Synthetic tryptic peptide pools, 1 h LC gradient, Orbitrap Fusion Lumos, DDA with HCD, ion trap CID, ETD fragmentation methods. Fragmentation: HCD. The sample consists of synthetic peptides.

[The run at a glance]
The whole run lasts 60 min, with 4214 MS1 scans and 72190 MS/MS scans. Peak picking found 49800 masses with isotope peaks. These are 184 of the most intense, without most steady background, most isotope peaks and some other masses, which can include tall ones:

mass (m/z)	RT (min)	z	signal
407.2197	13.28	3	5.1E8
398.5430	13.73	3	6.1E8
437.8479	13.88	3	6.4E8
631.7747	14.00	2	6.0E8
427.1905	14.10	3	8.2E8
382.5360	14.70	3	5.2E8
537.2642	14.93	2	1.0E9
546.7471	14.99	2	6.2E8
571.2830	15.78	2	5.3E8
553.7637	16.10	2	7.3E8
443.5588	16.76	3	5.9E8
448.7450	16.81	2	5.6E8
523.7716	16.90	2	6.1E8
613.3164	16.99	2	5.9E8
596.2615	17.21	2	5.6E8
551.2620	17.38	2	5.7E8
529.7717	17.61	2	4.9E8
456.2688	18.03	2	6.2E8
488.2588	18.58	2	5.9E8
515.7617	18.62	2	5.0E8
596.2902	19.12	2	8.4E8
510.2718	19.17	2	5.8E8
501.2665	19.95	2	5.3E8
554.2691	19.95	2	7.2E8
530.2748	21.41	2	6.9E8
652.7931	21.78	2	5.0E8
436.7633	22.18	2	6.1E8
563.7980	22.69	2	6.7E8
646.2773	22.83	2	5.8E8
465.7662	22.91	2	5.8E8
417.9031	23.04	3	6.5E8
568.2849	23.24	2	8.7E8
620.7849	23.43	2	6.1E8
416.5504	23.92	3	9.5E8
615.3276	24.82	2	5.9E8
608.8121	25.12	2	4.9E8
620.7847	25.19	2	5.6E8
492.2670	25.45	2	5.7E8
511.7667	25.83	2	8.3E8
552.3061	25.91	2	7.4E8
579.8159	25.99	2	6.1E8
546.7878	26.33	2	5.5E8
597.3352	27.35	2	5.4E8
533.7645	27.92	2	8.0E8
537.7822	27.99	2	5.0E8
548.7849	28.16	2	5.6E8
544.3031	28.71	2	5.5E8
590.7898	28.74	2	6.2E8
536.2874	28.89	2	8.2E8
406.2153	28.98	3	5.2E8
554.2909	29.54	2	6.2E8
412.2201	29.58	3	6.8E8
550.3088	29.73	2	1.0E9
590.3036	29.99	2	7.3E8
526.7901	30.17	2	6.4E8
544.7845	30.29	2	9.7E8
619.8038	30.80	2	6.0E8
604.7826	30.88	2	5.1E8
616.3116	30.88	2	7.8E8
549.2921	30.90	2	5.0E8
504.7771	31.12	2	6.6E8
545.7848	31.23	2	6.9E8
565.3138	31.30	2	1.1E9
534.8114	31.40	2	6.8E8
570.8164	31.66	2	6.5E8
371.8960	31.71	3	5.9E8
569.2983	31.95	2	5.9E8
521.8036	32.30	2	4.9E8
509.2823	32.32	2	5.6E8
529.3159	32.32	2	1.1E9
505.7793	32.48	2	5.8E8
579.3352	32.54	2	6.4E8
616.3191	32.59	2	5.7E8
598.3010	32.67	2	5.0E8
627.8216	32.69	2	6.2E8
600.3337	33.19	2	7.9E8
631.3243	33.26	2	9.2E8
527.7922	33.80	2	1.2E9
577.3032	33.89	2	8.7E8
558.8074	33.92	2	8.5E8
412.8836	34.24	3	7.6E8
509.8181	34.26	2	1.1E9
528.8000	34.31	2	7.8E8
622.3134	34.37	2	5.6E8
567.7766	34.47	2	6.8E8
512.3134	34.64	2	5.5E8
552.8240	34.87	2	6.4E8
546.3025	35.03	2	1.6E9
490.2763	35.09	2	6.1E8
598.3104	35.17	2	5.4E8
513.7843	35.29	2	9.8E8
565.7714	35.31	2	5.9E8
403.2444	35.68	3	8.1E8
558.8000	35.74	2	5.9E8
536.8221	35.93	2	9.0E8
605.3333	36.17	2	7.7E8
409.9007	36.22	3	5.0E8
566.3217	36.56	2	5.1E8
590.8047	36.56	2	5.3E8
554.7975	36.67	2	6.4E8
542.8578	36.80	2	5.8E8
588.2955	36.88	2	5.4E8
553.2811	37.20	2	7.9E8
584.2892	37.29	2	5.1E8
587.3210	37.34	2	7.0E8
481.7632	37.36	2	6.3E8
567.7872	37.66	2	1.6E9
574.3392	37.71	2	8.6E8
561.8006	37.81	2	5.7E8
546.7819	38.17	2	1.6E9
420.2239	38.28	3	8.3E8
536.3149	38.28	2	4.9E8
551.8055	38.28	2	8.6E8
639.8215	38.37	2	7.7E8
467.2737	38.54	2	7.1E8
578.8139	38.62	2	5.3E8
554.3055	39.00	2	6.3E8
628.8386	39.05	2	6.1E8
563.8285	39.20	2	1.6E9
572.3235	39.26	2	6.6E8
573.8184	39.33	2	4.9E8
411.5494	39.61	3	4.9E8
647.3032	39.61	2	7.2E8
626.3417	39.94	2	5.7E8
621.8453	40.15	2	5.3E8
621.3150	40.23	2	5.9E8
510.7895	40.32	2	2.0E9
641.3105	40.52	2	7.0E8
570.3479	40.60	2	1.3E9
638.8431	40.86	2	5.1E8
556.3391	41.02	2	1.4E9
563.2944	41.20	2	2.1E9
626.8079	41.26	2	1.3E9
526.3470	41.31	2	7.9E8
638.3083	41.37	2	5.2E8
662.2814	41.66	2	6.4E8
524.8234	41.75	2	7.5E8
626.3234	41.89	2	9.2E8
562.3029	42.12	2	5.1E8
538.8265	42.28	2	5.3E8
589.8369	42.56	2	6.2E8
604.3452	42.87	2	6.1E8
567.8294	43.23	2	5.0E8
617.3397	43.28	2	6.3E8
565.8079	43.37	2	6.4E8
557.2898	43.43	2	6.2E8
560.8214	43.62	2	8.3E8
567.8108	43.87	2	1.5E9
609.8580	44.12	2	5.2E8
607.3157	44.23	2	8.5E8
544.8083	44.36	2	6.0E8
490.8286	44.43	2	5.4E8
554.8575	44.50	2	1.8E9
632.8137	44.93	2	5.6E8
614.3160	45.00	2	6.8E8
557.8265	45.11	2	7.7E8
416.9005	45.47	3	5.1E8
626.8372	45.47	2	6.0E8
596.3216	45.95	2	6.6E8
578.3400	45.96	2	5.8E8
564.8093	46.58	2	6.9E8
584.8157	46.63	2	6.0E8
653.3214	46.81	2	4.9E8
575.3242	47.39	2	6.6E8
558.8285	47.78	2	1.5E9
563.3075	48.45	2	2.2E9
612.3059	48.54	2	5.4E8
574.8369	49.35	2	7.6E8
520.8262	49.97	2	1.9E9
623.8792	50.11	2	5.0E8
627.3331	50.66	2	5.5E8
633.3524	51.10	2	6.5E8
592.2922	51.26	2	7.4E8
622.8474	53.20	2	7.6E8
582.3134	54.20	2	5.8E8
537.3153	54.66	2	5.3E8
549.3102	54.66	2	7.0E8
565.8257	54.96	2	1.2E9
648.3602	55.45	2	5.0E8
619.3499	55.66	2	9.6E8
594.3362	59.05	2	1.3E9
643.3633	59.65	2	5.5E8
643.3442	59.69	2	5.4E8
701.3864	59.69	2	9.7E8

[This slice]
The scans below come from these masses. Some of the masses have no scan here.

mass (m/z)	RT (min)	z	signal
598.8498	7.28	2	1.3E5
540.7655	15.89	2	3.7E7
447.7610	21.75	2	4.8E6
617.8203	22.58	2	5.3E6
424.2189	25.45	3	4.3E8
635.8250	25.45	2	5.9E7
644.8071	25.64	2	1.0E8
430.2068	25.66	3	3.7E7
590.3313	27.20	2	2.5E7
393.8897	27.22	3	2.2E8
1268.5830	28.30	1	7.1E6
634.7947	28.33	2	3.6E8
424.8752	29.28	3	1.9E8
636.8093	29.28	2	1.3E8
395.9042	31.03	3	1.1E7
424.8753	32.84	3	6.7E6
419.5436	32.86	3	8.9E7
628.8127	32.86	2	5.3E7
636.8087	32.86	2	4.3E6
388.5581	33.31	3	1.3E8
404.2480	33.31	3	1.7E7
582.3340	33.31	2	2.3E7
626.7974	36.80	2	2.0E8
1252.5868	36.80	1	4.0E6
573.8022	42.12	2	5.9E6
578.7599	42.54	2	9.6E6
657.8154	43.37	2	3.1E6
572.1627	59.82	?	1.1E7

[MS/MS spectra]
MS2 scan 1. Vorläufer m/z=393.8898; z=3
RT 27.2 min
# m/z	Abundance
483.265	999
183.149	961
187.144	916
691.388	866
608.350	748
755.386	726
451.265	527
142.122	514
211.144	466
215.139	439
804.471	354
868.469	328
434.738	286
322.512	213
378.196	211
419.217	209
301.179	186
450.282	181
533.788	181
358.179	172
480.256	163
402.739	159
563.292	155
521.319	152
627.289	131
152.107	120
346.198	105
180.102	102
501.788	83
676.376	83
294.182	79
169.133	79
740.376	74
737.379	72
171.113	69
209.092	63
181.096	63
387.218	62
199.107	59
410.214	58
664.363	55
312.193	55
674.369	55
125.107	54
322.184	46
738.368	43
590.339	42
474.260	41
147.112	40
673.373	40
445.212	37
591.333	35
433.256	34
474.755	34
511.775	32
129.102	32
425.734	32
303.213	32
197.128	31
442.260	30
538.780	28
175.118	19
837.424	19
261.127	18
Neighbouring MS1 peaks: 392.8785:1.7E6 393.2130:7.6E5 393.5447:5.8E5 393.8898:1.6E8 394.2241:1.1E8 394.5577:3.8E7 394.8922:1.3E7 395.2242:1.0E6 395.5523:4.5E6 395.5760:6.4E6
Peptide candidates:
1) ITPLM[+15.9949]SAFRK [very high]
Fragment annotation:
y1	147.112
y2	303.213
y3	450.282
y4	521.319
y5	608.350
y6	755.386
y6²⁺	378.196
y7	868.469
y7²⁺	434.738
y8²⁺	483.265
y8³⁺	322.512
y9²⁺	533.788
b2	215.139
b3	312.193
y1-H2O	129.102
y3-NH3	433.256
y5-H2O	590.339
y6-CH4SO	691.388
y6-H2O	737.379
y6-CH4SO²⁺	346.198
y7-CH4SO	804.471
y7-CH4SO²⁺	402.739
y7-H2O²⁺	425.734
y8-CH4SO²⁺	451.265
y8-H2O²⁺	474.260
y8-NH3²⁺	474.755
y9-CH4SO²⁺	501.788
b2-H2O	197.128
b3-H2O	294.182
a2	187.144
int TP-CO	171.113
int TP-H2O	181.096
int PL-CO	183.149
int TP	199.107
int PL	211.144
int LM[+15.9949]	261.127
int PLM[+15.9949]	358.179
int PLM[+15.9949]S	445.212

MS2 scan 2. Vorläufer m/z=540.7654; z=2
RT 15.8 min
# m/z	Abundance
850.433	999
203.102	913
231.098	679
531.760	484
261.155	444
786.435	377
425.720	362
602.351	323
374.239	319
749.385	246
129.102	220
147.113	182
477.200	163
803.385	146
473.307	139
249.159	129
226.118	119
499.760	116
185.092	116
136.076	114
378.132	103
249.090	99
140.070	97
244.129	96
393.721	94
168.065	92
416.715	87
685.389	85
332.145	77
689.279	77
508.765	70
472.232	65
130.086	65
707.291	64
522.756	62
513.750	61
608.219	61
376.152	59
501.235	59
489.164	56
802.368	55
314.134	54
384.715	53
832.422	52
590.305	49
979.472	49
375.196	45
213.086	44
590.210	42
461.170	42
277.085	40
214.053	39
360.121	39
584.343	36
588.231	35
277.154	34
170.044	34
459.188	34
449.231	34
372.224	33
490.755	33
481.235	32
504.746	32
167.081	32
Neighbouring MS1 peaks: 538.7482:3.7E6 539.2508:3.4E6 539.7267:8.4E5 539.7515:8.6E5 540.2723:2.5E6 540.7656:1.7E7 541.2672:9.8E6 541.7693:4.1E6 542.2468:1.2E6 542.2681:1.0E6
Peptide candidates:
1) TETM[+15.9949]EVINK [very high]
Fragment annotation:
y1	147.113
y2	261.155
y3	374.239
y4	473.307
y5	602.351
y6	749.385
y6²⁺	375.196
y7	850.433
y7²⁺	425.720
y8	979.472
b2	231.098
b3	332.145
b5	608.219
b6	707.291
y1-H2O	129.102
y1-NH3	130.086
y2-NH3	244.129
y5-H2O	584.343
y6-CH4SO	685.389
y7-CH4SO	786.435
y7-H2O	832.422
y7-CH4SO²⁺	393.721
y7-H2O²⁺	416.715
y8-H2O²⁺	481.235
b2-H2O	213.086
b3-H2O	314.134
b4-H2O	461.170
b5-H2O	590.210
b6-H2O	689.279
b7-H2O	802.368
a2	203.102
precursor-CH4SO²⁺	508.765
precursor-H2O²⁺	531.760
int TM[+15.9949]	249.090
int M[+15.9949]E	277.085
int ETM[+15.9949]-H2O	360.121
int M[+15.9949]EV	376.152
int ETM[+15.9949]	378.132
int TM[+15.9949]EV	477.200

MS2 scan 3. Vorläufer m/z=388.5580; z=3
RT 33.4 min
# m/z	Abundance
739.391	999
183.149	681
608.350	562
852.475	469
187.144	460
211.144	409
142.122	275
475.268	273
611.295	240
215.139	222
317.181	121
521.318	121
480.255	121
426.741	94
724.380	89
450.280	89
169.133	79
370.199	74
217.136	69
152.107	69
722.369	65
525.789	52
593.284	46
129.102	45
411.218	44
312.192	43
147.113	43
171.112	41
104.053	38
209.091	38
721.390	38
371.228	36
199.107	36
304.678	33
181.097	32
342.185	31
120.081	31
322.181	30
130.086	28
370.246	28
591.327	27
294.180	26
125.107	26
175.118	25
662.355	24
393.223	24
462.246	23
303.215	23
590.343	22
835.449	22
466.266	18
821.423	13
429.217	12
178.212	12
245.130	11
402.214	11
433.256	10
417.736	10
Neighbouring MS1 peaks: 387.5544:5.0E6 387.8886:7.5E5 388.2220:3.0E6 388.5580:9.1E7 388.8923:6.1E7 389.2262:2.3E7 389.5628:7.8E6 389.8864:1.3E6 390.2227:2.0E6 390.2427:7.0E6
Relative to scan 1, the neutral mass is about 16.00 Da lighter. Shared peaks include that scan's b2, b3, y1, y2, y3, y4 and y5. Moved by the same mass, divided by the ion's charge: that scan's y6 to 739.391, y6²⁺ to 370.199, y7 to 852.475, y7²⁺ to 426.741, y8²⁺ to 475.268.
Peptide candidates:
1) ITPLMSAFRK [very high]
Fragment annotation:
y1	147.113
y2	303.215
y3	450.280
y4	521.318
y5	608.350
y5²⁺	304.678
y6	739.391
y6²⁺	370.199
y7	852.475
y7²⁺	426.741
y8²⁺	475.268
y8³⁺	317.181
y9²⁺	525.789
b2	215.139
b3	312.192
y1-H2O	129.102
y1-NH3	130.086
y3-NH3	433.256
y5-H2O	590.343
y5-NH3	591.327
y6-NH3	722.369
y7-NH3	835.449
y7-H2O²⁺	417.736
y8-H2O²⁺	466.266
b3-H2O	294.180
a2	187.144
int TP-CO	171.112
int TP-H2O	181.097
int PL-CO	183.149
int TP	199.107
int PL	211.144
int LM-CO	217.136
int LM	245.130
int PLM	342.185
int PLMS	429.217
int SAFR	462.246
imm. M	104.053
imm. F	120.081

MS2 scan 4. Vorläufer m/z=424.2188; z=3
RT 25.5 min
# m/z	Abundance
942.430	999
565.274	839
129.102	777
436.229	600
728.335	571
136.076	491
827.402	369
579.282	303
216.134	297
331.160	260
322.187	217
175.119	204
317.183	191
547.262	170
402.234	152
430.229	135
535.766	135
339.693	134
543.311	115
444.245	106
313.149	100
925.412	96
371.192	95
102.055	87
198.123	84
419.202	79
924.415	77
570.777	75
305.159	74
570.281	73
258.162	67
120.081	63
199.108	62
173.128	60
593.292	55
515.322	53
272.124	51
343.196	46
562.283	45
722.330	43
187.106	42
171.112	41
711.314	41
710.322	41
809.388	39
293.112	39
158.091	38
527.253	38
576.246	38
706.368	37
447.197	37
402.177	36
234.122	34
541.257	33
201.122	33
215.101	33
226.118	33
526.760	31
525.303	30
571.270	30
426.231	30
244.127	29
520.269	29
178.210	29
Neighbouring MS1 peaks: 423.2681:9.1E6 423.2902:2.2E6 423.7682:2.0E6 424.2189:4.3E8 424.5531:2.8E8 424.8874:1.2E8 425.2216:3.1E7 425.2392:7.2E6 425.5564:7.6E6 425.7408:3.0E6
Peptide candidates:
1) ISKDVYENFR [very high]
Fragment annotation:
y1	175.119
y2	322.187
y3	436.229
y4	565.274
y5	728.335
y6	827.402
y7	942.430
y8²⁺	535.766
y9²⁺	579.282
b2	201.122
b4	444.245
b5	543.311
y1-NH3	158.091
y2-NH3	305.159
y3-NH3	419.202
y4-H2O	547.262
y5-H2O	710.322
y5-NH3	711.314
y6-H2O	809.388
y7-H2O	924.415
y8-H2O²⁺	526.760
y8-NH3²⁺	527.253
y9-H2O²⁺	570.281
b4-H2O	426.231
b5-H2O	525.303
a2	173.128
a5	515.322
int DV-CO	187.106
int SK-H2O	198.123
int DV	215.101
int SK	216.134
int KD	244.127
int YE	293.112
int SKD-H2O	313.149
int SKD	331.160
int KDV	343.196
int SKDV	430.229
imm. E	102.055
imm. F	120.081
imm. Y	136.076
y9-H2O²⁺+i	570.777
y9-H2O²⁺+2i	571.270

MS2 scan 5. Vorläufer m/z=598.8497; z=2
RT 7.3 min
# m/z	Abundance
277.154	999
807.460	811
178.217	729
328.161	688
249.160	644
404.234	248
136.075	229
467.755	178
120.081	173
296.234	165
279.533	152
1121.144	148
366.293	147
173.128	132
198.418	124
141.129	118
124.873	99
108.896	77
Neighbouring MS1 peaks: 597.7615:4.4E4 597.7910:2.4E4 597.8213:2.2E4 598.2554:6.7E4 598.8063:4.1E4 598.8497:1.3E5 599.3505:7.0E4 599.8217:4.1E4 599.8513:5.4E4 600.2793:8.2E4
Peptide candidates:
1) LYLPTSYLVK [low]
Fragment annotation:
y7	807.460
y7²⁺	404.234
b2	277.154
a2	249.160
imm. Y	136.075

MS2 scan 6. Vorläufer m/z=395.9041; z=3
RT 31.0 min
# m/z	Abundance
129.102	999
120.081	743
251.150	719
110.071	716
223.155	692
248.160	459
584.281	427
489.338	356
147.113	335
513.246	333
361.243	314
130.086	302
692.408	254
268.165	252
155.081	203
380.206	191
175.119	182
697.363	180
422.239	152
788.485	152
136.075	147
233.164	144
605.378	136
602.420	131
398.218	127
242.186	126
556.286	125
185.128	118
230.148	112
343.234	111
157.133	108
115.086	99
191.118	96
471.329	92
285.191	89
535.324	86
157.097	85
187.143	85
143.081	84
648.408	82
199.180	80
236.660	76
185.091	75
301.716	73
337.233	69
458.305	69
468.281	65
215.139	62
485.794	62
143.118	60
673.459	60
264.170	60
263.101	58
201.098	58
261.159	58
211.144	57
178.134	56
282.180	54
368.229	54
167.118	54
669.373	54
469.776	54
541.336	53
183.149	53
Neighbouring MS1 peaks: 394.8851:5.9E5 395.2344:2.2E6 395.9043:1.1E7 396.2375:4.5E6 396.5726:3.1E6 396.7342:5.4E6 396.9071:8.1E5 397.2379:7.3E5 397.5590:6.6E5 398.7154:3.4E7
Peptide candidates:
1) HIFN[+0.9840]AIKITK [very high]
Fragment annotation:
y1	147.113
y2	248.160
y3	361.243
y4	489.338
y5	602.420
y5²⁺	301.716
y6	673.459
y6²⁺	337.233
y7	788.485
y8²⁺	468.281
b2	251.150
b3	398.218
b4	513.246
b5	584.281
b6	697.363
b8²⁺	469.776
y1-H2O	129.102
y1-NH3	130.086
y2-H2O	230.148
y3-H2O	343.234
y4-H2O	471.329
y4-NH3²⁺	236.660
b3-H2O	380.206
a2	223.155
a5	556.286
a6	669.373
int AI-CO	157.133
int AI	185.128
int IT-CO	187.143
int IT	215.139
int IF-CO	233.164
int IK	242.186
int IF	261.159
int FN[+0.9840]	263.101
imm. H	110.071
imm. F	120.081

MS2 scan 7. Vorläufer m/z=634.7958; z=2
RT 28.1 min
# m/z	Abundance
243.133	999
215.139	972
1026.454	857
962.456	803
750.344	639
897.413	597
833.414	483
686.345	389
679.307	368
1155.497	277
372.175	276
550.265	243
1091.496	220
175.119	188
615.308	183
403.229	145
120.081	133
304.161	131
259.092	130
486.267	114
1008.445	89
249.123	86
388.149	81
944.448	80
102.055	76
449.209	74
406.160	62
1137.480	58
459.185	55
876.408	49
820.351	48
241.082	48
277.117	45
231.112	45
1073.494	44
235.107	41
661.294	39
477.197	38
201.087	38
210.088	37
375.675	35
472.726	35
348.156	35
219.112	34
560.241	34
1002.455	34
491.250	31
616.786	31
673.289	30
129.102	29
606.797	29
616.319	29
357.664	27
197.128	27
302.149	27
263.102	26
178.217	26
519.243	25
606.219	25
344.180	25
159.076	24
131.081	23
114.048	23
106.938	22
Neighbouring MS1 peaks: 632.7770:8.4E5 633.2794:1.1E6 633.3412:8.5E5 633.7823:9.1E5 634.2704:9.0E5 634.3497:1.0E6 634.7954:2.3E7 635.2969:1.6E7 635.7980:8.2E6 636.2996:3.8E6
Peptide candidates:
1) IEEFAEM[+15.9949]VER [very high]
Fragment annotation:
y1	175.119
y2	304.161
y3	403.229
y4	550.265
y5	679.307
y6	750.344
y6²⁺	375.675
y7	897.413
y7²⁺	449.209
y8	1026.454
y9	1155.497
b2	243.133
b3	372.175
b4	519.243
y4-CH4SO	486.267
y5-CH4SO	615.308
y5-H2O	661.294
y6-CH4SO	686.345
y7-CH4SO	833.414
y8-CH4SO	962.456
y8-H2O	1008.445
y9-CH4SO	1091.496
y9-H2O	1137.480
a2	215.139
a3	344.180
a4	491.250
int AE	201.087
int FA	219.112
int EE-H2O	241.082
int EF-CO	249.123
int EE	259.092
int EF	277.117
int EFA	348.156
int EEF-H2O	388.149
int EEF	406.160
int EEFA	477.197
imm. E	102.055
imm. F	120.081
y5-CH4SO+i	616.319

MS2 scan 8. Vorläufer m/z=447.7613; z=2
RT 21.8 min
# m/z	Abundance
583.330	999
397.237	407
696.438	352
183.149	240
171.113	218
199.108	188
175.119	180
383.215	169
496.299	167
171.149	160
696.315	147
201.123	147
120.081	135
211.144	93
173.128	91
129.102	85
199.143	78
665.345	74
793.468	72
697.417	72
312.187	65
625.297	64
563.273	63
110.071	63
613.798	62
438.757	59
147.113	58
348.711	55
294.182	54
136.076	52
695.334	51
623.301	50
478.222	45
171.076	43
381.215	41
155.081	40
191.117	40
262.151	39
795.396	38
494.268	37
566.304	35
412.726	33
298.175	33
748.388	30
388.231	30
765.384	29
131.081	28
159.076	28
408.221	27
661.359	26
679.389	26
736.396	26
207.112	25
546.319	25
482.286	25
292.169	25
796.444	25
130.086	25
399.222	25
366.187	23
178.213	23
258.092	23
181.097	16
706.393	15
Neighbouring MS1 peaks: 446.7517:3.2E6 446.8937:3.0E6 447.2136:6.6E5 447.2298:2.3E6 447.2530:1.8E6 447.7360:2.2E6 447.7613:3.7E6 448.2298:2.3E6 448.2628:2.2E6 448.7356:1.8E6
Peptide candidates:
1) TPISIAHR [very high]
Fragment annotation:
y1	175.119
y3	383.215
y4	496.299
y5²⁺	292.169
y6²⁺	348.711
y7	793.468
y7²⁺	397.237
b2	199.108
b4	399.222
y3-NH3	366.187
y5-NH3	566.304
y6-NH3	679.389
y7-H2O²⁺	388.231
b2-H2O	181.097
b3-H2O	294.182
b4-H2O	381.215
a2	171.113
precursor-H2O²⁺	438.757
int IS-CO	173.128
int PI-CO	183.149
int IS	201.123
int PI	211.144
int PIS	298.175
imm. H	110.071

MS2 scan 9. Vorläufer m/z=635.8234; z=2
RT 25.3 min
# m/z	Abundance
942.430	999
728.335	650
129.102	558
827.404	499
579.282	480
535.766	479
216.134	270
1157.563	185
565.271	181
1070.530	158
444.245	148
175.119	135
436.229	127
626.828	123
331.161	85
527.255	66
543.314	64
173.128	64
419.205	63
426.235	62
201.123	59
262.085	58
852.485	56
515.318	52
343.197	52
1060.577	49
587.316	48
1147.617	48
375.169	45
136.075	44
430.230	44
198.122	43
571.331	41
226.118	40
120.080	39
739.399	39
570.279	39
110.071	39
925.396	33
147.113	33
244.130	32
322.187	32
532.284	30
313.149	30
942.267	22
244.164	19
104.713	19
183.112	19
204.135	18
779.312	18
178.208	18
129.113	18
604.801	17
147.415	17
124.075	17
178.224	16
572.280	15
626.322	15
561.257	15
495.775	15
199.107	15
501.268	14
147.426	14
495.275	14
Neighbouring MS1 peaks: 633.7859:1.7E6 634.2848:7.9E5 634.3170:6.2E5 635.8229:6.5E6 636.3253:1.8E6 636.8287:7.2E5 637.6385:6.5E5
Same neutral mass as scan 4, at another charge and at about the same time. The peaks in common include scan 4's y2, y3, y4, y5, y6, y7, y8²⁺ and y9²⁺.
Peptide candidates:
1) ISKDVYENFR [very high]
Fragment annotation:
y1	175.119
y2	322.187
y3	436.229
y4	565.271
y5	728.335
y6	827.404
y7	942.430
y8	1070.530
y8²⁺	535.766
y9	1157.563
y9²⁺	579.282
b2	201.123
b4	444.245
b5	543.314
y3-NH3	419.205
y7-NH3	925.396
y8-NH3²⁺	527.255
y9-H2O²⁺	570.279
b2-H2O	183.112
b4-H2O	426.235
a2	173.128
a5	515.318
int SK-H2O	198.122
int SK	216.134
int KD	244.130
int SKD-H2O	313.149
int SKD	331.161
int KDV	343.197
int SKDV	430.230
imm. F	120.080
imm. R	129.113
imm. Y	136.075

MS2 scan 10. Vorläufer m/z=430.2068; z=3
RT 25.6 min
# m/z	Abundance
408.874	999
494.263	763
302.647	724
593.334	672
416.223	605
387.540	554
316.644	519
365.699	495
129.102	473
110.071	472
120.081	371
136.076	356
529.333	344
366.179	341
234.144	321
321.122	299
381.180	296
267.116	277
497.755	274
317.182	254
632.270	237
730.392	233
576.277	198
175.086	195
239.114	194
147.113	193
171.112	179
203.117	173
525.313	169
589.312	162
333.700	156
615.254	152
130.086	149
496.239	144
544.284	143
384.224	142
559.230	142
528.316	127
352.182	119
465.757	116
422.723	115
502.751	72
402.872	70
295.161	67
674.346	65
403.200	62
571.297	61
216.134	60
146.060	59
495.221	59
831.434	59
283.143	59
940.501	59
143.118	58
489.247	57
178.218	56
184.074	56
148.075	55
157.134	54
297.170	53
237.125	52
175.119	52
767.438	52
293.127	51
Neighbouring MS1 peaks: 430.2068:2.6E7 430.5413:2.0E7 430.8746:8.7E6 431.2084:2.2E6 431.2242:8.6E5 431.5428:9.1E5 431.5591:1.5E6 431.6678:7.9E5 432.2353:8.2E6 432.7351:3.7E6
Peptide candidates:
1) M[+15.9949]FYTHVLM[+15.9949]SK [very high]
Fragment annotation:
y1	147.113
y2	234.144
y3	381.180
y4	494.263
y5	593.334
y5²⁺	297.170
y6	730.392
y6²⁺	365.699
y7	831.434
y7²⁺	416.223
y8²⁺	497.755
y1-H2O	129.102
y1-NH3	130.086
y2-H2O	216.134
y3-CH4SO	317.182
y5-CH4SO	529.333
y6-CH4SO²⁺	333.700
y7-CH4SO	767.438
y7-CH4SO²⁺	384.224
y8-CH4SO²⁺	465.757
y8-NH3²⁺	489.247
b4-CH4SO	495.221
a2	267.116
precursor-CH4SO³⁺	408.874
int TH	239.114
imm. H	110.071
imm. F	120.081
imm. Y	136.076

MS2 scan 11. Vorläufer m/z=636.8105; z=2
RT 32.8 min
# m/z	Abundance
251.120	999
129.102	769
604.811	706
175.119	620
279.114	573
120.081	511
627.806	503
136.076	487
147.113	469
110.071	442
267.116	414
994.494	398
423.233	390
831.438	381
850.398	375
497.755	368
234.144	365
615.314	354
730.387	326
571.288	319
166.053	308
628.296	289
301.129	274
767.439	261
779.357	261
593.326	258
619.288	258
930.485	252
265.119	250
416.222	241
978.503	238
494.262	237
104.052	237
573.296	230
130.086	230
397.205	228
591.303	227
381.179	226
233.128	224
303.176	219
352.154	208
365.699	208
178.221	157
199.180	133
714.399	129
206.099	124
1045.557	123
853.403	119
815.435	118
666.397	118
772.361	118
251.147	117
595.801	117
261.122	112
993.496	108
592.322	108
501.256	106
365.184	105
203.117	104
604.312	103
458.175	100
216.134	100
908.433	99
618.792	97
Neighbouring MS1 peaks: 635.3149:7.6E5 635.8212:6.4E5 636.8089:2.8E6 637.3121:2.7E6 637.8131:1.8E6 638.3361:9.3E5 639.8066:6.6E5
Compared with scan 10, the neutral mass is about 15.99 Da lighter. The peaks in common include that scan's y3, y4, y5, y6, y6²⁺, y7, y7²⁺ and y8²⁺.
Peptide candidates:
1) MFYTHVLM[+15.9949]SK [very high]
Fragment annotation:
y1	147.113
y2	234.144
y3	381.179
y4	494.262
y5	593.326
y6	730.387
y6²⁺	365.699
y7	831.438
y7²⁺	416.222
y8	994.494
y8²⁺	497.755
y9²⁺	571.288
b2	279.114
b6	779.357
y1-H2O	129.102
y1-NH3	130.086
y2-H2O	216.134
y6-CH4SO	666.397
y7-CH4SO	767.439
a2	251.120
precursor-CH4SO²⁺	604.811
precursor-H2O²⁺	627.806
precursor-NH3²⁺	628.296
int LM[+15.9949]-CO	233.128
int LM[+15.9949]	261.122
int YT	265.119
imm. M	104.052
imm. H	110.071
imm. F	120.081
imm. Y	136.076

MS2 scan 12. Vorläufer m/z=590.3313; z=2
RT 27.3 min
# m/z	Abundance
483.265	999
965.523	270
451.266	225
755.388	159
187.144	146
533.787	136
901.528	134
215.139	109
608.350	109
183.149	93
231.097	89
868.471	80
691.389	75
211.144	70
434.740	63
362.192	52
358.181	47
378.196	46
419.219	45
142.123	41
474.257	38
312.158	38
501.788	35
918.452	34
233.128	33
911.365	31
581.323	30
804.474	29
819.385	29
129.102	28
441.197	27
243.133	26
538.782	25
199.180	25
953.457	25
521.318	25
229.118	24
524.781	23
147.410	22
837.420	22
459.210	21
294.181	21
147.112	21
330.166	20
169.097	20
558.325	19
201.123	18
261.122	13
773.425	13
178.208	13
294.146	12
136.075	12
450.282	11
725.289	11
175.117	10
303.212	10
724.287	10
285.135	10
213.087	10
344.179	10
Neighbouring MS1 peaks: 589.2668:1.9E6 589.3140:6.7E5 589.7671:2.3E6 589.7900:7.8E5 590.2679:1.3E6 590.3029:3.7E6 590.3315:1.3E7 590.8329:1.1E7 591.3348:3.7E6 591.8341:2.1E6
The same neutral mass as scan 1, in a different charge state and at about the same time. The peaks in common include scan 1's y4, y5, y6, y6²⁺, y7, y7²⁺, y8²⁺ and y9²⁺.
Peptide candidates:
1) ITPLM[+15.9949]SAFRK [very high]
Fragment annotation:
y1	147.112
y2	303.212
y3	450.282
y4	521.318
y5	608.350
y6	755.388
y6²⁺	378.196
y7	868.471
y7²⁺	434.740
y8	965.523
y8²⁺	483.265
y9²⁺	533.787
b2	215.139
y1-H2O	129.102
y6-CH4SO	691.389
y7-CH4SO	804.474
y8-CH4SO	901.528
y8-CH4SO²⁺	451.266
y8-H2O²⁺	474.257
y9-CH4SO²⁺	501.788
y9-H2O²⁺	524.781
b3-H2O	294.181
a2	187.144
precursor-CH4SO²⁺	558.325
precursor-H2O²⁺	581.323
int PL-CO	183.149
int PL	211.144
int LM[+15.9949]-CO	233.128
int LM[+15.9949]	261.122
int PLM[+15.9949]	358.181

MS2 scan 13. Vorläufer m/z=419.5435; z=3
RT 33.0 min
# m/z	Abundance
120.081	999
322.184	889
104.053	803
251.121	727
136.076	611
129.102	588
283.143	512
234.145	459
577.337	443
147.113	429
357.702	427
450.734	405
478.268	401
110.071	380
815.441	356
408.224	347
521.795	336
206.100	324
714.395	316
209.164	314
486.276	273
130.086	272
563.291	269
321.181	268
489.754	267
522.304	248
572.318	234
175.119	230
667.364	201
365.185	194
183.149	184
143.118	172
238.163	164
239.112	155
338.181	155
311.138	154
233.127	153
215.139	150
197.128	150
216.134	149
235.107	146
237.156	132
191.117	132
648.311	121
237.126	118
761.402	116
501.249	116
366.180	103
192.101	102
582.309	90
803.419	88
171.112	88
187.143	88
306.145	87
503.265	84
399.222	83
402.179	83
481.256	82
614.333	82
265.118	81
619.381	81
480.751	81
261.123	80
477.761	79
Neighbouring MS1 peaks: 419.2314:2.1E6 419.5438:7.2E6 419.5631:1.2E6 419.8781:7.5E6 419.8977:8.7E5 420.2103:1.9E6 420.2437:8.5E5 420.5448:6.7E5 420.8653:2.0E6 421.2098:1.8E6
Compared with scan 11, this peptide measures about 16.00 Da lighter. The peaks in common include that scan's y1 and y2. Shifted by that mass, divided by the ion's charge: that scan's y3 to 365.185, y4 to 478.268, y5 to 577.337, y6 to 714.395, y6²⁺ to 357.702.
Peptide candidates:
1) MFYTHVLMSK [very high]
Fragment annotation:
y1	147.113
y2	234.145
y3	365.185
y4	478.268
y5	577.337
y6	714.395
y6²⁺	357.702
y7	815.441
y7²⁺	408.224
y8²⁺	489.754
y9²⁺	563.291
y1-H2O	129.102
y1-NH3	130.086
y2-H2O	216.134
y7-H2O²⁺	399.222
y8-H2O²⁺	480.751
a2	251.121
int YT-CO	237.126
int TH	239.112
int YT	265.118
int FY-CO	283.143
int FY	311.138
int THV	338.181
int YTH	402.179
int HVLM	481.256
int YTHV	501.249
imm. M	104.053
imm. H	110.071
imm. F	120.081
imm. Y	136.076

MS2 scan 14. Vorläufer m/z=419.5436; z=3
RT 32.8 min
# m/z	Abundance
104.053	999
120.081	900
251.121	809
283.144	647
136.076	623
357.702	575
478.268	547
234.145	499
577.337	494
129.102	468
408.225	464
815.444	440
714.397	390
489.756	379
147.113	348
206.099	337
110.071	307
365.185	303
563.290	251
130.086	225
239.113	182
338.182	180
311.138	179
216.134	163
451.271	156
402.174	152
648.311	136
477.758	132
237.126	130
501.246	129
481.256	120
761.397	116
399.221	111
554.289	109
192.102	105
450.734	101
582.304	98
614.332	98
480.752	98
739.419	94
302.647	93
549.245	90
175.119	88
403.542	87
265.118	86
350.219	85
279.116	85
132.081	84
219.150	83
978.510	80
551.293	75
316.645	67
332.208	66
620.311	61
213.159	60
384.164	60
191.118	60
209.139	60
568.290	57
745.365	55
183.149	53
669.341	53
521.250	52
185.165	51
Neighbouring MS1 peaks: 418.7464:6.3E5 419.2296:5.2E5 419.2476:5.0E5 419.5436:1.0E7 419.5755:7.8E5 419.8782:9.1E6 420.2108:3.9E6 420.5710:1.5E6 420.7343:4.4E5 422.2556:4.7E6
Same precursor as scan 13 and at about the same time. Recurring here: scan 13's y4, y5, y6, y6²⁺, y7, y7²⁺, y8²⁺ and y9²⁺.
Peptide candidates:
1) MFYTHVLMSK [very high]
Fragment annotation:
y1	147.113
y2	234.145
y3	365.185
y4	478.268
y5	577.337
y6	714.397
y6²⁺	357.702
y7	815.444
y7²⁺	408.225
y8	978.510
y8²⁺	489.756
y9²⁺	563.290
b2	279.116
y1-H2O	129.102
y1-NH3	130.086
y2-H2O	216.134
y7-H2O²⁺	399.221
y8-H2O²⁺	480.752
y9-H2O²⁺	554.289
a2	251.121
int VL-CO	185.165
int VL	213.159
int YT-CO	237.126
int TH	239.113
int YT	265.118
int FY-CO	283.144
int FY	311.138
int THV	338.182
int HVL	350.219
int YTH-H2O	384.164
int YTH	402.174
int THVL	451.271
int HVLM	481.256
int YTHV	501.246
int FYTH	549.245
imm. M	104.053
imm. H	110.071
imm. F	120.081
imm. Y	136.076

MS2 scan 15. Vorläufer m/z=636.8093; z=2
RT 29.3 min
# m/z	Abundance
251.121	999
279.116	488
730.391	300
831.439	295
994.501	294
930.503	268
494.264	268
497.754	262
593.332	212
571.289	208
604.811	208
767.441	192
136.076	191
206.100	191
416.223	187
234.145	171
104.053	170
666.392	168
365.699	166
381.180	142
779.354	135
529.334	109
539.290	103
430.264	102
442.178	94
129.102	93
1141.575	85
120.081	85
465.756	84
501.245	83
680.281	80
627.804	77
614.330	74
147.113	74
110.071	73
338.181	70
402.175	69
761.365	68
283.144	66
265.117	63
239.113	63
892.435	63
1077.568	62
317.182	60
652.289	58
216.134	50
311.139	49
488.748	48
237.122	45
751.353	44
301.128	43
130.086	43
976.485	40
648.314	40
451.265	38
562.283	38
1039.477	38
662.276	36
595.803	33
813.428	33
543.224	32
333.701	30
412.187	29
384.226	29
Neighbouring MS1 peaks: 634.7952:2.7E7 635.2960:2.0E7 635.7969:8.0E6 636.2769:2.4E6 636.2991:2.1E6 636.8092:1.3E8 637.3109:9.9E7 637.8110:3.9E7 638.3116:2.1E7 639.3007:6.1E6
The same precursor as scan 11, but 4 min earlier. Shared peaks include that scan's y5, y6, y6²⁺, y7, y7²⁺, y8, y8²⁺ and y9²⁺.
Peptide candidates:
1) MFYTHVLM[+15.9949]SK [very high]
Fragment annotation:
y1	147.113
y2	234.145
y3	381.180
y4	494.264
y5	593.332
y6	730.391
y6²⁺	365.699
y7	831.439
y7²⁺	416.223
y8	994.501
y8²⁺	497.754
y9	1141.575
y9²⁺	571.289
b2	279.116
b3	442.178
b4	543.224
b5	680.281
b6	779.354
b7	892.435
b8	1039.477
y1-H2O	129.102
y1-NH3	130.086
y2-H2O	216.134
y3-CH4SO	317.182
y4-CH4SO	430.264
y5-CH4SO	529.334
y6-CH4SO	666.392
y6-CH4SO²⁺	333.701
y7-CH4SO	767.441
y7-H2O	813.428
y7-CH4SO²⁺	384.226
y8-CH4SO	930.503
y8-H2O	976.485
y8-CH4SO²⁺	465.756
y8-H2O²⁺	488.748
y9-CH4SO	1077.568
y9-CH4SO²⁺	539.290
y9-H2O²⁺	562.283
b5-H2O	662.276
a2	251.121
a5	652.289
a6	751.353
precursor-CH4SO²⁺	604.811
precursor-H2O²⁺	627.804
int YT-CO	237.122
int TH	239.113
int YT	265.117
int FY-CO	283.144
int FY	311.139
int THV	338.181
int YTH	402.175
int FYT	412.187
int THVL	451.265
int YTHV	501.245
imm. M	104.053
imm. H	110.071
imm. F	120.081
imm. Y	136.076

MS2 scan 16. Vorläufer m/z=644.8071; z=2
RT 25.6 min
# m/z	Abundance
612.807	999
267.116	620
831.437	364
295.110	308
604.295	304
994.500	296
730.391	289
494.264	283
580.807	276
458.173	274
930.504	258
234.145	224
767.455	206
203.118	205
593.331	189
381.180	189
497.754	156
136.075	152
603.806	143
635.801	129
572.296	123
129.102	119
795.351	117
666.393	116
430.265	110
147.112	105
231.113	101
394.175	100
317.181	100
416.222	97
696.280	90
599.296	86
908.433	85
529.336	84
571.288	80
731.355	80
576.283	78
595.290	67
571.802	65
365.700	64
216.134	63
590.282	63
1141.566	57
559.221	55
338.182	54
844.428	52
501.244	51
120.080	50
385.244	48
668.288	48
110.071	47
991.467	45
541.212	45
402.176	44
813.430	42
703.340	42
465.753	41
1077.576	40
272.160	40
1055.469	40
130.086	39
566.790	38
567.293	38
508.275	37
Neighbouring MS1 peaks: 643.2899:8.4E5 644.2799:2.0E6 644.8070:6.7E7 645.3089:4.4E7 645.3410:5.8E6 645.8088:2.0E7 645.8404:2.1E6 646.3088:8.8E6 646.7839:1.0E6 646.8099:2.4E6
The same neutral mass as scan 10, at another charge and at about the same time. Recurring here: that scan's y3, y4, y5, y6, y6²⁺, y7, y7²⁺ and y8²⁺.
Peptide candidates:
1) M[+15.9949]FYTHVLM[+15.9949]SK [very high]
Fragment annotation:
y1	147.112
y2	234.145
y3	381.180
y4	494.264
y5	593.331
y6	730.391
y6²⁺	365.700
y7	831.437
y7²⁺	416.222
y8	994.500
y8²⁺	497.754
y9	1141.566
y9²⁺	571.288
b2	295.110
b3	458.173
b4	559.221
b5	696.280
b6	795.351
b7	908.433
b8	1055.469
y1-H2O	129.102
y1-NH3	130.086
y2-H2O	216.134
y3-CH4SO	317.181
y4-CH4SO	430.265
y5-CH4SO	529.336
y6-CH4SO	666.393
y7-H2O	813.430
y8-CH4SO	930.504
y8-CH4SO²⁺	465.753
y9-CH4SO	1077.576
b2-CH4SO	231.113
b3-CH4SO	394.175
b4-H2O	541.212
b6-CH4SO	731.355
b7-CH4SO	844.428
b8-CH4SO	991.467
a2	267.116
a5	668.288
precursor-CH4SO²⁺	612.807
precursor-H2O²⁺	635.801
int THV	338.182
int YTH	402.176
int YTHV	501.244
imm. H	110.071
imm. F	120.080
imm. Y	136.075

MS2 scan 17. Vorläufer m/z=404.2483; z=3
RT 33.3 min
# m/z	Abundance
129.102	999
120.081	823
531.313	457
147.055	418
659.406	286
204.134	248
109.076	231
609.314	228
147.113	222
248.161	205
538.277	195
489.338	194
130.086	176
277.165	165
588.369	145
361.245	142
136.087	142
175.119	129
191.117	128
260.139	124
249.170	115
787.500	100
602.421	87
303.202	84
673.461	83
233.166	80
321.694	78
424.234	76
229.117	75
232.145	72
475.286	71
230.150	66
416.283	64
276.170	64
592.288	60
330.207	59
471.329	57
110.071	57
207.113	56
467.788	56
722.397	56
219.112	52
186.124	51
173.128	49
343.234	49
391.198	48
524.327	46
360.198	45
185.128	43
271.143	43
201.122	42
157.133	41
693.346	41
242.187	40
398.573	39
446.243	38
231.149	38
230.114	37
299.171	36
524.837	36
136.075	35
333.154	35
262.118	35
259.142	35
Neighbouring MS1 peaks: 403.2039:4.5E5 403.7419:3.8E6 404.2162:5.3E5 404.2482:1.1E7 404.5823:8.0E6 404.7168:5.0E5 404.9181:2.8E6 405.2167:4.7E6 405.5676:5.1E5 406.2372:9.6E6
Relative to scan 6, this peptide measures about 25.03 Da heavier. Recurring here: scan 6's y1, y2, y3, y4, y5 and y6. Shifted by that mass: scan 6's b4 to 538.277, b5 to 609.314, b6 to 722.397.
Peptide candidates:
1) [+26.0157]-HIFNAIKITK [moderate]
Fragment annotation:
y1	147.113
y2	248.161
y3	361.245
y4	489.338
y5	602.421
y6	673.461
y7	787.500
y8²⁺	467.788
y9²⁺	524.327
b2	277.165
b3	424.234
b4	538.277
b5	609.314
b6	722.397
y1-H2O	129.102
y1-NH3	130.086
y2-H2O	230.150
y3-H2O	343.234
y4-H2O	471.329
b5-NH3	592.288
a1	136.087
a2	249.170
precursor-NH3³⁺	398.573
int AI-CO	157.133
int AI	185.128
int IK	242.187
int FN	262.118
int NAI	299.171
int FNA	333.154
int IFNA	446.243
imm. H	110.071
imm. F	120.081
y9²⁺+i	524.837

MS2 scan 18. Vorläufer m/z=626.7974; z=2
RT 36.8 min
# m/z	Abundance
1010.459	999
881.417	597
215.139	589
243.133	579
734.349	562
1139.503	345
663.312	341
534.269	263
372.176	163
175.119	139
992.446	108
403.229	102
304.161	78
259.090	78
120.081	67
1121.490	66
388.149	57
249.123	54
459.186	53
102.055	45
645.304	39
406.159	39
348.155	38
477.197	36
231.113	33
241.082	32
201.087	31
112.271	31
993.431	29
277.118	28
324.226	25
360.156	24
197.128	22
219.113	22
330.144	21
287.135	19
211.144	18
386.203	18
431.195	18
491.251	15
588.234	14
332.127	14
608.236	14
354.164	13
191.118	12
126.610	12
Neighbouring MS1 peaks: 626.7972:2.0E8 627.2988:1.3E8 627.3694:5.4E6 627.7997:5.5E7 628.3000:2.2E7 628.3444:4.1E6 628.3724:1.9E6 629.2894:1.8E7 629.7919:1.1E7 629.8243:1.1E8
Relative to scan 7, the neutral mass is about 16.00 Da lighter. The peaks in common include scan 7's b2, b3, y1, y2 and y3. Shifted by that mass: scan 7's y4 to 534.269, y5 to 663.312, y6 to 734.349, y7 to 881.417, y8 to 1010.459.
Peptide candidates:
1) IEEFAEMVER [very high]
Fragment annotation:
y1	175.119
y2	304.161
y3	403.229
y4	534.269
y5	663.312
y6	734.349
y7	881.417
y8	1010.459
y9	1139.503
b2	243.133
b3	372.176
y2-NH3	287.135
y3-NH3	386.203
y5-H2O	645.304
y8-H2O	992.446
y8-NH3	993.431
y9-H2O	1121.490
b3-H2O	354.164
a2	215.139
int FA-CO	191.118
int AE	201.087
int FA	219.113
int MV	231.113
int EE-H2O	241.082
int EF-CO	249.123
int EE	259.090
int EF	277.118
int EFA-H2O	330.144
int AEM	332.127
int EFA	348.155
int EMV	360.156
int EEF-H2O	388.149
int EEF	406.159
int AEMV	431.195
int EEFA	477.197
imm. E	102.055
imm. F	120.081

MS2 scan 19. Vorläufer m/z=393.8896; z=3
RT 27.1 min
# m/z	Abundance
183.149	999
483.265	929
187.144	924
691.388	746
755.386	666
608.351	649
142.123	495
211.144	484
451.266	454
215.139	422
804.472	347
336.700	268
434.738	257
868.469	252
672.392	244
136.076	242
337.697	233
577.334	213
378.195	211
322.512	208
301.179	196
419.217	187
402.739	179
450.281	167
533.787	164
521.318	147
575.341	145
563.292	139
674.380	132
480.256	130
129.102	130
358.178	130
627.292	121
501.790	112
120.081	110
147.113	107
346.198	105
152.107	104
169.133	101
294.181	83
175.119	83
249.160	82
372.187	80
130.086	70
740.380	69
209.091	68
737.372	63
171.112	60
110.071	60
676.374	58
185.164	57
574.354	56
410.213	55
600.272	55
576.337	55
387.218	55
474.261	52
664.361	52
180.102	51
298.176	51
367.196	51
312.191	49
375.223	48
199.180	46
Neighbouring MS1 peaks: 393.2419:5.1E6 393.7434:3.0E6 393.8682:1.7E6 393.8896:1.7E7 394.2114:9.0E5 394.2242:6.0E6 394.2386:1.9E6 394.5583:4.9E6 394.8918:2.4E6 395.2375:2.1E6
The same precursor as scan 1 and at about the same time. The peaks in common include scan 1's y5, y6, y6²⁺, y7, y7²⁺, y8²⁺, y8³⁺ and y9²⁺.
Peptide candidates:
1) ITPLM[+15.9949]SAFRK [very high]
Fragment annotation:
y1	147.113
y3	450.281
y4	521.318
y5	608.351
y6	755.386
y6²⁺	378.195
y7	868.469
y7²⁺	434.738
y8²⁺	483.265
y8³⁺	322.512
y9²⁺	533.787
b2	215.139
b3	312.191
y1-H2O	129.102
y1-NH3	130.086
y6-CH4SO	691.388
y6-H2O	737.372
y6-CH4SO²⁺	346.198
y7-CH4SO	804.472
y7-CH4SO²⁺	402.739
y8-CH4SO²⁺	451.266
y8-H2O²⁺	474.261
y9-CH4SO²⁺	501.790
b3-H2O	294.181
a2	187.144
int PL-CO	183.149
int PL	211.144
int PLM[+15.9949]	358.178
imm. F	120.081

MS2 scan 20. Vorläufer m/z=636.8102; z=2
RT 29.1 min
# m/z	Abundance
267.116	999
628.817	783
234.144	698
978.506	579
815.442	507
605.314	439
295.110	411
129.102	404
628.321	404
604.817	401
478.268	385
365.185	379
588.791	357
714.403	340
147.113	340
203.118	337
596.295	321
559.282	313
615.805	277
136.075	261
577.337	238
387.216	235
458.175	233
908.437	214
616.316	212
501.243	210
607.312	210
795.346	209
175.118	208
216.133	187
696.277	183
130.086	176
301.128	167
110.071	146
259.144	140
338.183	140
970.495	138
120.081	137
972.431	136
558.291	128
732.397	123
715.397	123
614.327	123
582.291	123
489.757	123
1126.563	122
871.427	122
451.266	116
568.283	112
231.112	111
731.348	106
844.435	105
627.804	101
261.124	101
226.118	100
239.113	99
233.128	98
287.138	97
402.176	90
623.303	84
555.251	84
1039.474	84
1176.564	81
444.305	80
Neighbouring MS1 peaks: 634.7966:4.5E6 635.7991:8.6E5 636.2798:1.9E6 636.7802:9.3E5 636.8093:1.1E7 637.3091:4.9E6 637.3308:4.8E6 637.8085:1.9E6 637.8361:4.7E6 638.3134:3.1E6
Same precursor as scan 15 and at about the same time. A modification may sit on another residue here, which would move the fragments between the two sites. Recurring here: that scan's b8, y1 and y2.
Peptide candidates:
1) M[+15.9949]FYTHVLMSK [very high]
Fragment annotation:
y1	147.113
y2	234.144
y3	365.185
y4	478.268
y5	577.337
y6	714.403
y7	815.442
y8	978.506
y8²⁺	489.757
b2	295.110
b3	458.175
b5	696.277
b6	795.346
b7	908.437
b8	1039.474
y1-H2O	129.102
y1-NH3	130.086
y2-H2O	216.133
b2-CH4SO	231.112
b6-CH4SO	731.348
b7-CH4SO	844.435
a2	267.116
precursor-CH4SO²⁺	604.817
precursor-H2O²⁺	627.804
int TH	239.113
int THV	338.183
int YTH	402.176
int THVL	451.266
int YTHV	501.243
imm. H	110.071
imm. F	120.081
imm. Y	136.075
precursor-CH4SO²⁺+i	605.314
y6+i	715.397

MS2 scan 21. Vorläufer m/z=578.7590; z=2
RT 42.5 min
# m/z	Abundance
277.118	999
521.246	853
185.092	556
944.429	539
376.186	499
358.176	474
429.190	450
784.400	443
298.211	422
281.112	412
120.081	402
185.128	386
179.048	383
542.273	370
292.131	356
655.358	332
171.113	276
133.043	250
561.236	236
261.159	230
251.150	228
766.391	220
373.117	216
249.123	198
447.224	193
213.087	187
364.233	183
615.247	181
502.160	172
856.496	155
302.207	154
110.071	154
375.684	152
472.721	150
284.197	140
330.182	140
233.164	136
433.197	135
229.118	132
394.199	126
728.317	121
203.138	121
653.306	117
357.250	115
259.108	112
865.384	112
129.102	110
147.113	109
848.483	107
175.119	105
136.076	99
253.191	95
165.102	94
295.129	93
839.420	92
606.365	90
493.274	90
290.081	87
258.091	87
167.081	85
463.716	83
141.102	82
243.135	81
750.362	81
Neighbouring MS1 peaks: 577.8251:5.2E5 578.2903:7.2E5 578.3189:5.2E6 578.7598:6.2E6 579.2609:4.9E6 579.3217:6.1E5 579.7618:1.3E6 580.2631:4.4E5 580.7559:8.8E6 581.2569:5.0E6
Peptide candidates:
1) DPC[+57.0215]ELLHLC[+57.0215] [very high]
Fragment annotation:
y1	179.048
y2	292.131
y3	429.190
y4	542.273
y5	655.358
y6	784.400
y7	944.429
y7²⁺	472.721
y8²⁺	521.246
b2	213.087
b3	373.117
b4	502.160
b5	615.247
b7	865.384
b7²⁺	433.197
y6-H2O	766.391
y7-H2O²⁺	463.716
a2	185.092
int EL	243.135
int LH	251.150
int PC[+57.0215]	258.091
int C[+57.0215]E	290.081
int LLH	364.233
int ELLH	493.274
int PC[+57.0215]ELLH	750.362
imm. H	110.071
imm. C(cam)	133.043

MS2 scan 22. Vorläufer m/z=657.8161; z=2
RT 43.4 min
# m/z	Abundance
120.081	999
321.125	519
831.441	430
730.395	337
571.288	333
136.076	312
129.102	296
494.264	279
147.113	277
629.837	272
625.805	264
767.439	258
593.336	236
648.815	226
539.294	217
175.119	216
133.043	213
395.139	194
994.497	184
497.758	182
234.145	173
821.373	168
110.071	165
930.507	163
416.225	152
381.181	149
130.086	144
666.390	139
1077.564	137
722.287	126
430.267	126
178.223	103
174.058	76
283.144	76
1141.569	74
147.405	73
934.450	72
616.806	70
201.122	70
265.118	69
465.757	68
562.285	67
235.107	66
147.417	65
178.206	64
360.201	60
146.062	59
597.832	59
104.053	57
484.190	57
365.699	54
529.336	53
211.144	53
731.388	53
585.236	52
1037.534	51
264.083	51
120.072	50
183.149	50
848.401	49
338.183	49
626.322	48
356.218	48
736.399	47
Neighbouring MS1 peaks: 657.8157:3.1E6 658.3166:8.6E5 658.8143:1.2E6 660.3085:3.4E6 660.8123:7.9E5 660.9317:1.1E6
Compared with scan 16, this peptide measures about 26.02 Da heavier. The peaks in common include that scan's y6, y6²⁺, y7, y7²⁺, y8, y8²⁺, y9 and y9²⁺. Shifted by that mass: that scan's b2 to 321.125, b3 to 484.190, b4 to 585.236, b5 to 722.287, b6 to 821.373.
Peptide candidates:
1) [+42.0106]-MFYTHVLM[+15.9949]SK [very high]
Fragment annotation:
y1	147.113
y2	234.145
y3	381.181
y4	494.264
y5	593.336
y6	730.395
y6²⁺	365.699
y7	831.441
y7²⁺	416.225
y8	994.497
y8²⁺	497.758
y9	1141.569
y9²⁺	571.288
b1	174.058
b2	321.125
b3	484.190
b4	585.236
b5	722.287
b6	821.373
b7	934.450
y1-H2O	129.102
y1-NH3	130.086
y4-CH4SO	430.267
y5-CH4SO	529.336
y6-CH4SO	666.390
y7-CH4SO	767.439
y8-CH4SO	930.507
y8-CH4SO²⁺	465.757
y9-CH4SO	1077.564
y9-CH4SO²⁺	539.294
y9-H2O²⁺	562.285
a1	146.062
precursor-H2O²⁺	648.815
int YT	265.118
int THV	338.183
int VLM[+15.9949]	360.201
imm. M	104.053
imm. H	110.071
imm. F	120.081
imm. Y	136.076
y6+i	731.388

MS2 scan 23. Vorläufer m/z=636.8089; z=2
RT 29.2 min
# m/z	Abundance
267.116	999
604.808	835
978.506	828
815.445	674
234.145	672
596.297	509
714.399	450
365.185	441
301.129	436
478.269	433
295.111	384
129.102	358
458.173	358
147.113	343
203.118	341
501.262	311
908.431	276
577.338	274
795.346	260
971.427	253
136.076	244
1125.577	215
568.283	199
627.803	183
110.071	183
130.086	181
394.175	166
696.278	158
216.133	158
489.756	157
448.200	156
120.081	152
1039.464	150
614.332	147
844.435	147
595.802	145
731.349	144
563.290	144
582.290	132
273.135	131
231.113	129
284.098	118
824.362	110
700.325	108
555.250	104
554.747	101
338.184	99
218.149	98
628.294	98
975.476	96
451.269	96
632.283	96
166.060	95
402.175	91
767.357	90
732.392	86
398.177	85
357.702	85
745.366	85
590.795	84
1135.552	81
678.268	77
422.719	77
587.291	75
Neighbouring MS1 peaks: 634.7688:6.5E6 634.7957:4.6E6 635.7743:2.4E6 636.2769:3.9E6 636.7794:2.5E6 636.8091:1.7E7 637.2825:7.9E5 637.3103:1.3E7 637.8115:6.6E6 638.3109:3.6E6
Same precursor as scan 15 and at about the same time. A modification may sit on another residue here, which would move the fragments between the two sites. Recurring here: that scan's b8, y1 and y2.
Peptide candidates:
1) M[+15.9949]FYTHVLMSK [very high]
Fragment annotation:
y1	147.113
y2	234.145
y3	365.185
y4	478.269
y5	577.338
y6	714.399
y6²⁺	357.702
y7	815.445
y8	978.506
y8²⁺	489.756
y9	1125.577
y9²⁺	563.290
b2	295.111
b3	458.173
b5	696.278
b6	795.346
b6²⁺	398.177
b7	908.431
b8	1039.464
y1-H2O	129.102
y1-NH3	130.086
y2-H2O	216.133
b2-CH4SO	231.113
b3-CH4SO	394.175
b5-CH4SO	632.283
b5-H2O	678.268
b6-CH4SO	731.349
b7-CH4SO	844.435
b8-CH4SO	975.476
b9-H2O²⁺	554.747
a2	267.116
a6	767.357
precursor-CH4SO²⁺	604.808
precursor-H2O²⁺	627.803
precursor-NH3²⁺	628.294
int THV	338.184
int YTH	402.175
int THVL	451.269
imm. H	110.071
imm. F	120.081
imm. Y	136.076
b9-H2O²⁺+i	555.250

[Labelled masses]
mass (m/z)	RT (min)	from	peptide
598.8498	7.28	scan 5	LYLPTSYLVK (uncertain)
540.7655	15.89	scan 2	TETM[+15.9949]EVINK
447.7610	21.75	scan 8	TPISIAHR
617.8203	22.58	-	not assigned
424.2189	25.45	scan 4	ISKDVYENFR
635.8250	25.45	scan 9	ISKDVYENFR
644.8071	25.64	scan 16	M[+15.9949]FYTHVLM[+15.9949]SK
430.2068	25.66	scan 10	M[+15.9949]FYTHVLM[+15.9949]SK
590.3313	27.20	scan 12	ITPLM[+15.9949]SAFRK
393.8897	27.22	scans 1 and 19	ITPLM[+15.9949]SAFRK
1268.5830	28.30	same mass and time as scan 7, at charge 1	IEEFAEM[+15.9949]VER
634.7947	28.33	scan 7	IEEFAEM[+15.9949]VER
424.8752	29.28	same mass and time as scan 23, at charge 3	M[+15.9949]FYTHVLMSK
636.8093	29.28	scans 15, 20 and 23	M[+15.9949]FYTHVLMSK
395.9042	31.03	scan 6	HIFN[+0.9840]AIKITK
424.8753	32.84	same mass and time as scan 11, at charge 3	MFYTHVLM[+15.9949]SK
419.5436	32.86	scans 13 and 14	MFYTHVLMSK
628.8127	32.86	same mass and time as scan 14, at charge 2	MFYTHVLMSK
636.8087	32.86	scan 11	MFYTHVLM[+15.9949]SK
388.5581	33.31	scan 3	ITPLMSAFRK
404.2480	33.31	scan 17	[+26.0157]-HIFNAIKITK (uncertain)
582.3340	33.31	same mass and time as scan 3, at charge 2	ITPLMSAFRK
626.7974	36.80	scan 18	IEEFAEMVER
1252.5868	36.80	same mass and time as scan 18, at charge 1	IEEFAEMVER
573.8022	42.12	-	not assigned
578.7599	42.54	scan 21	DPC[+57.0215]ELLHLC[+57.0215]
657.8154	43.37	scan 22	[+42.0106]-MFYTHVLM[+15.9949]SK
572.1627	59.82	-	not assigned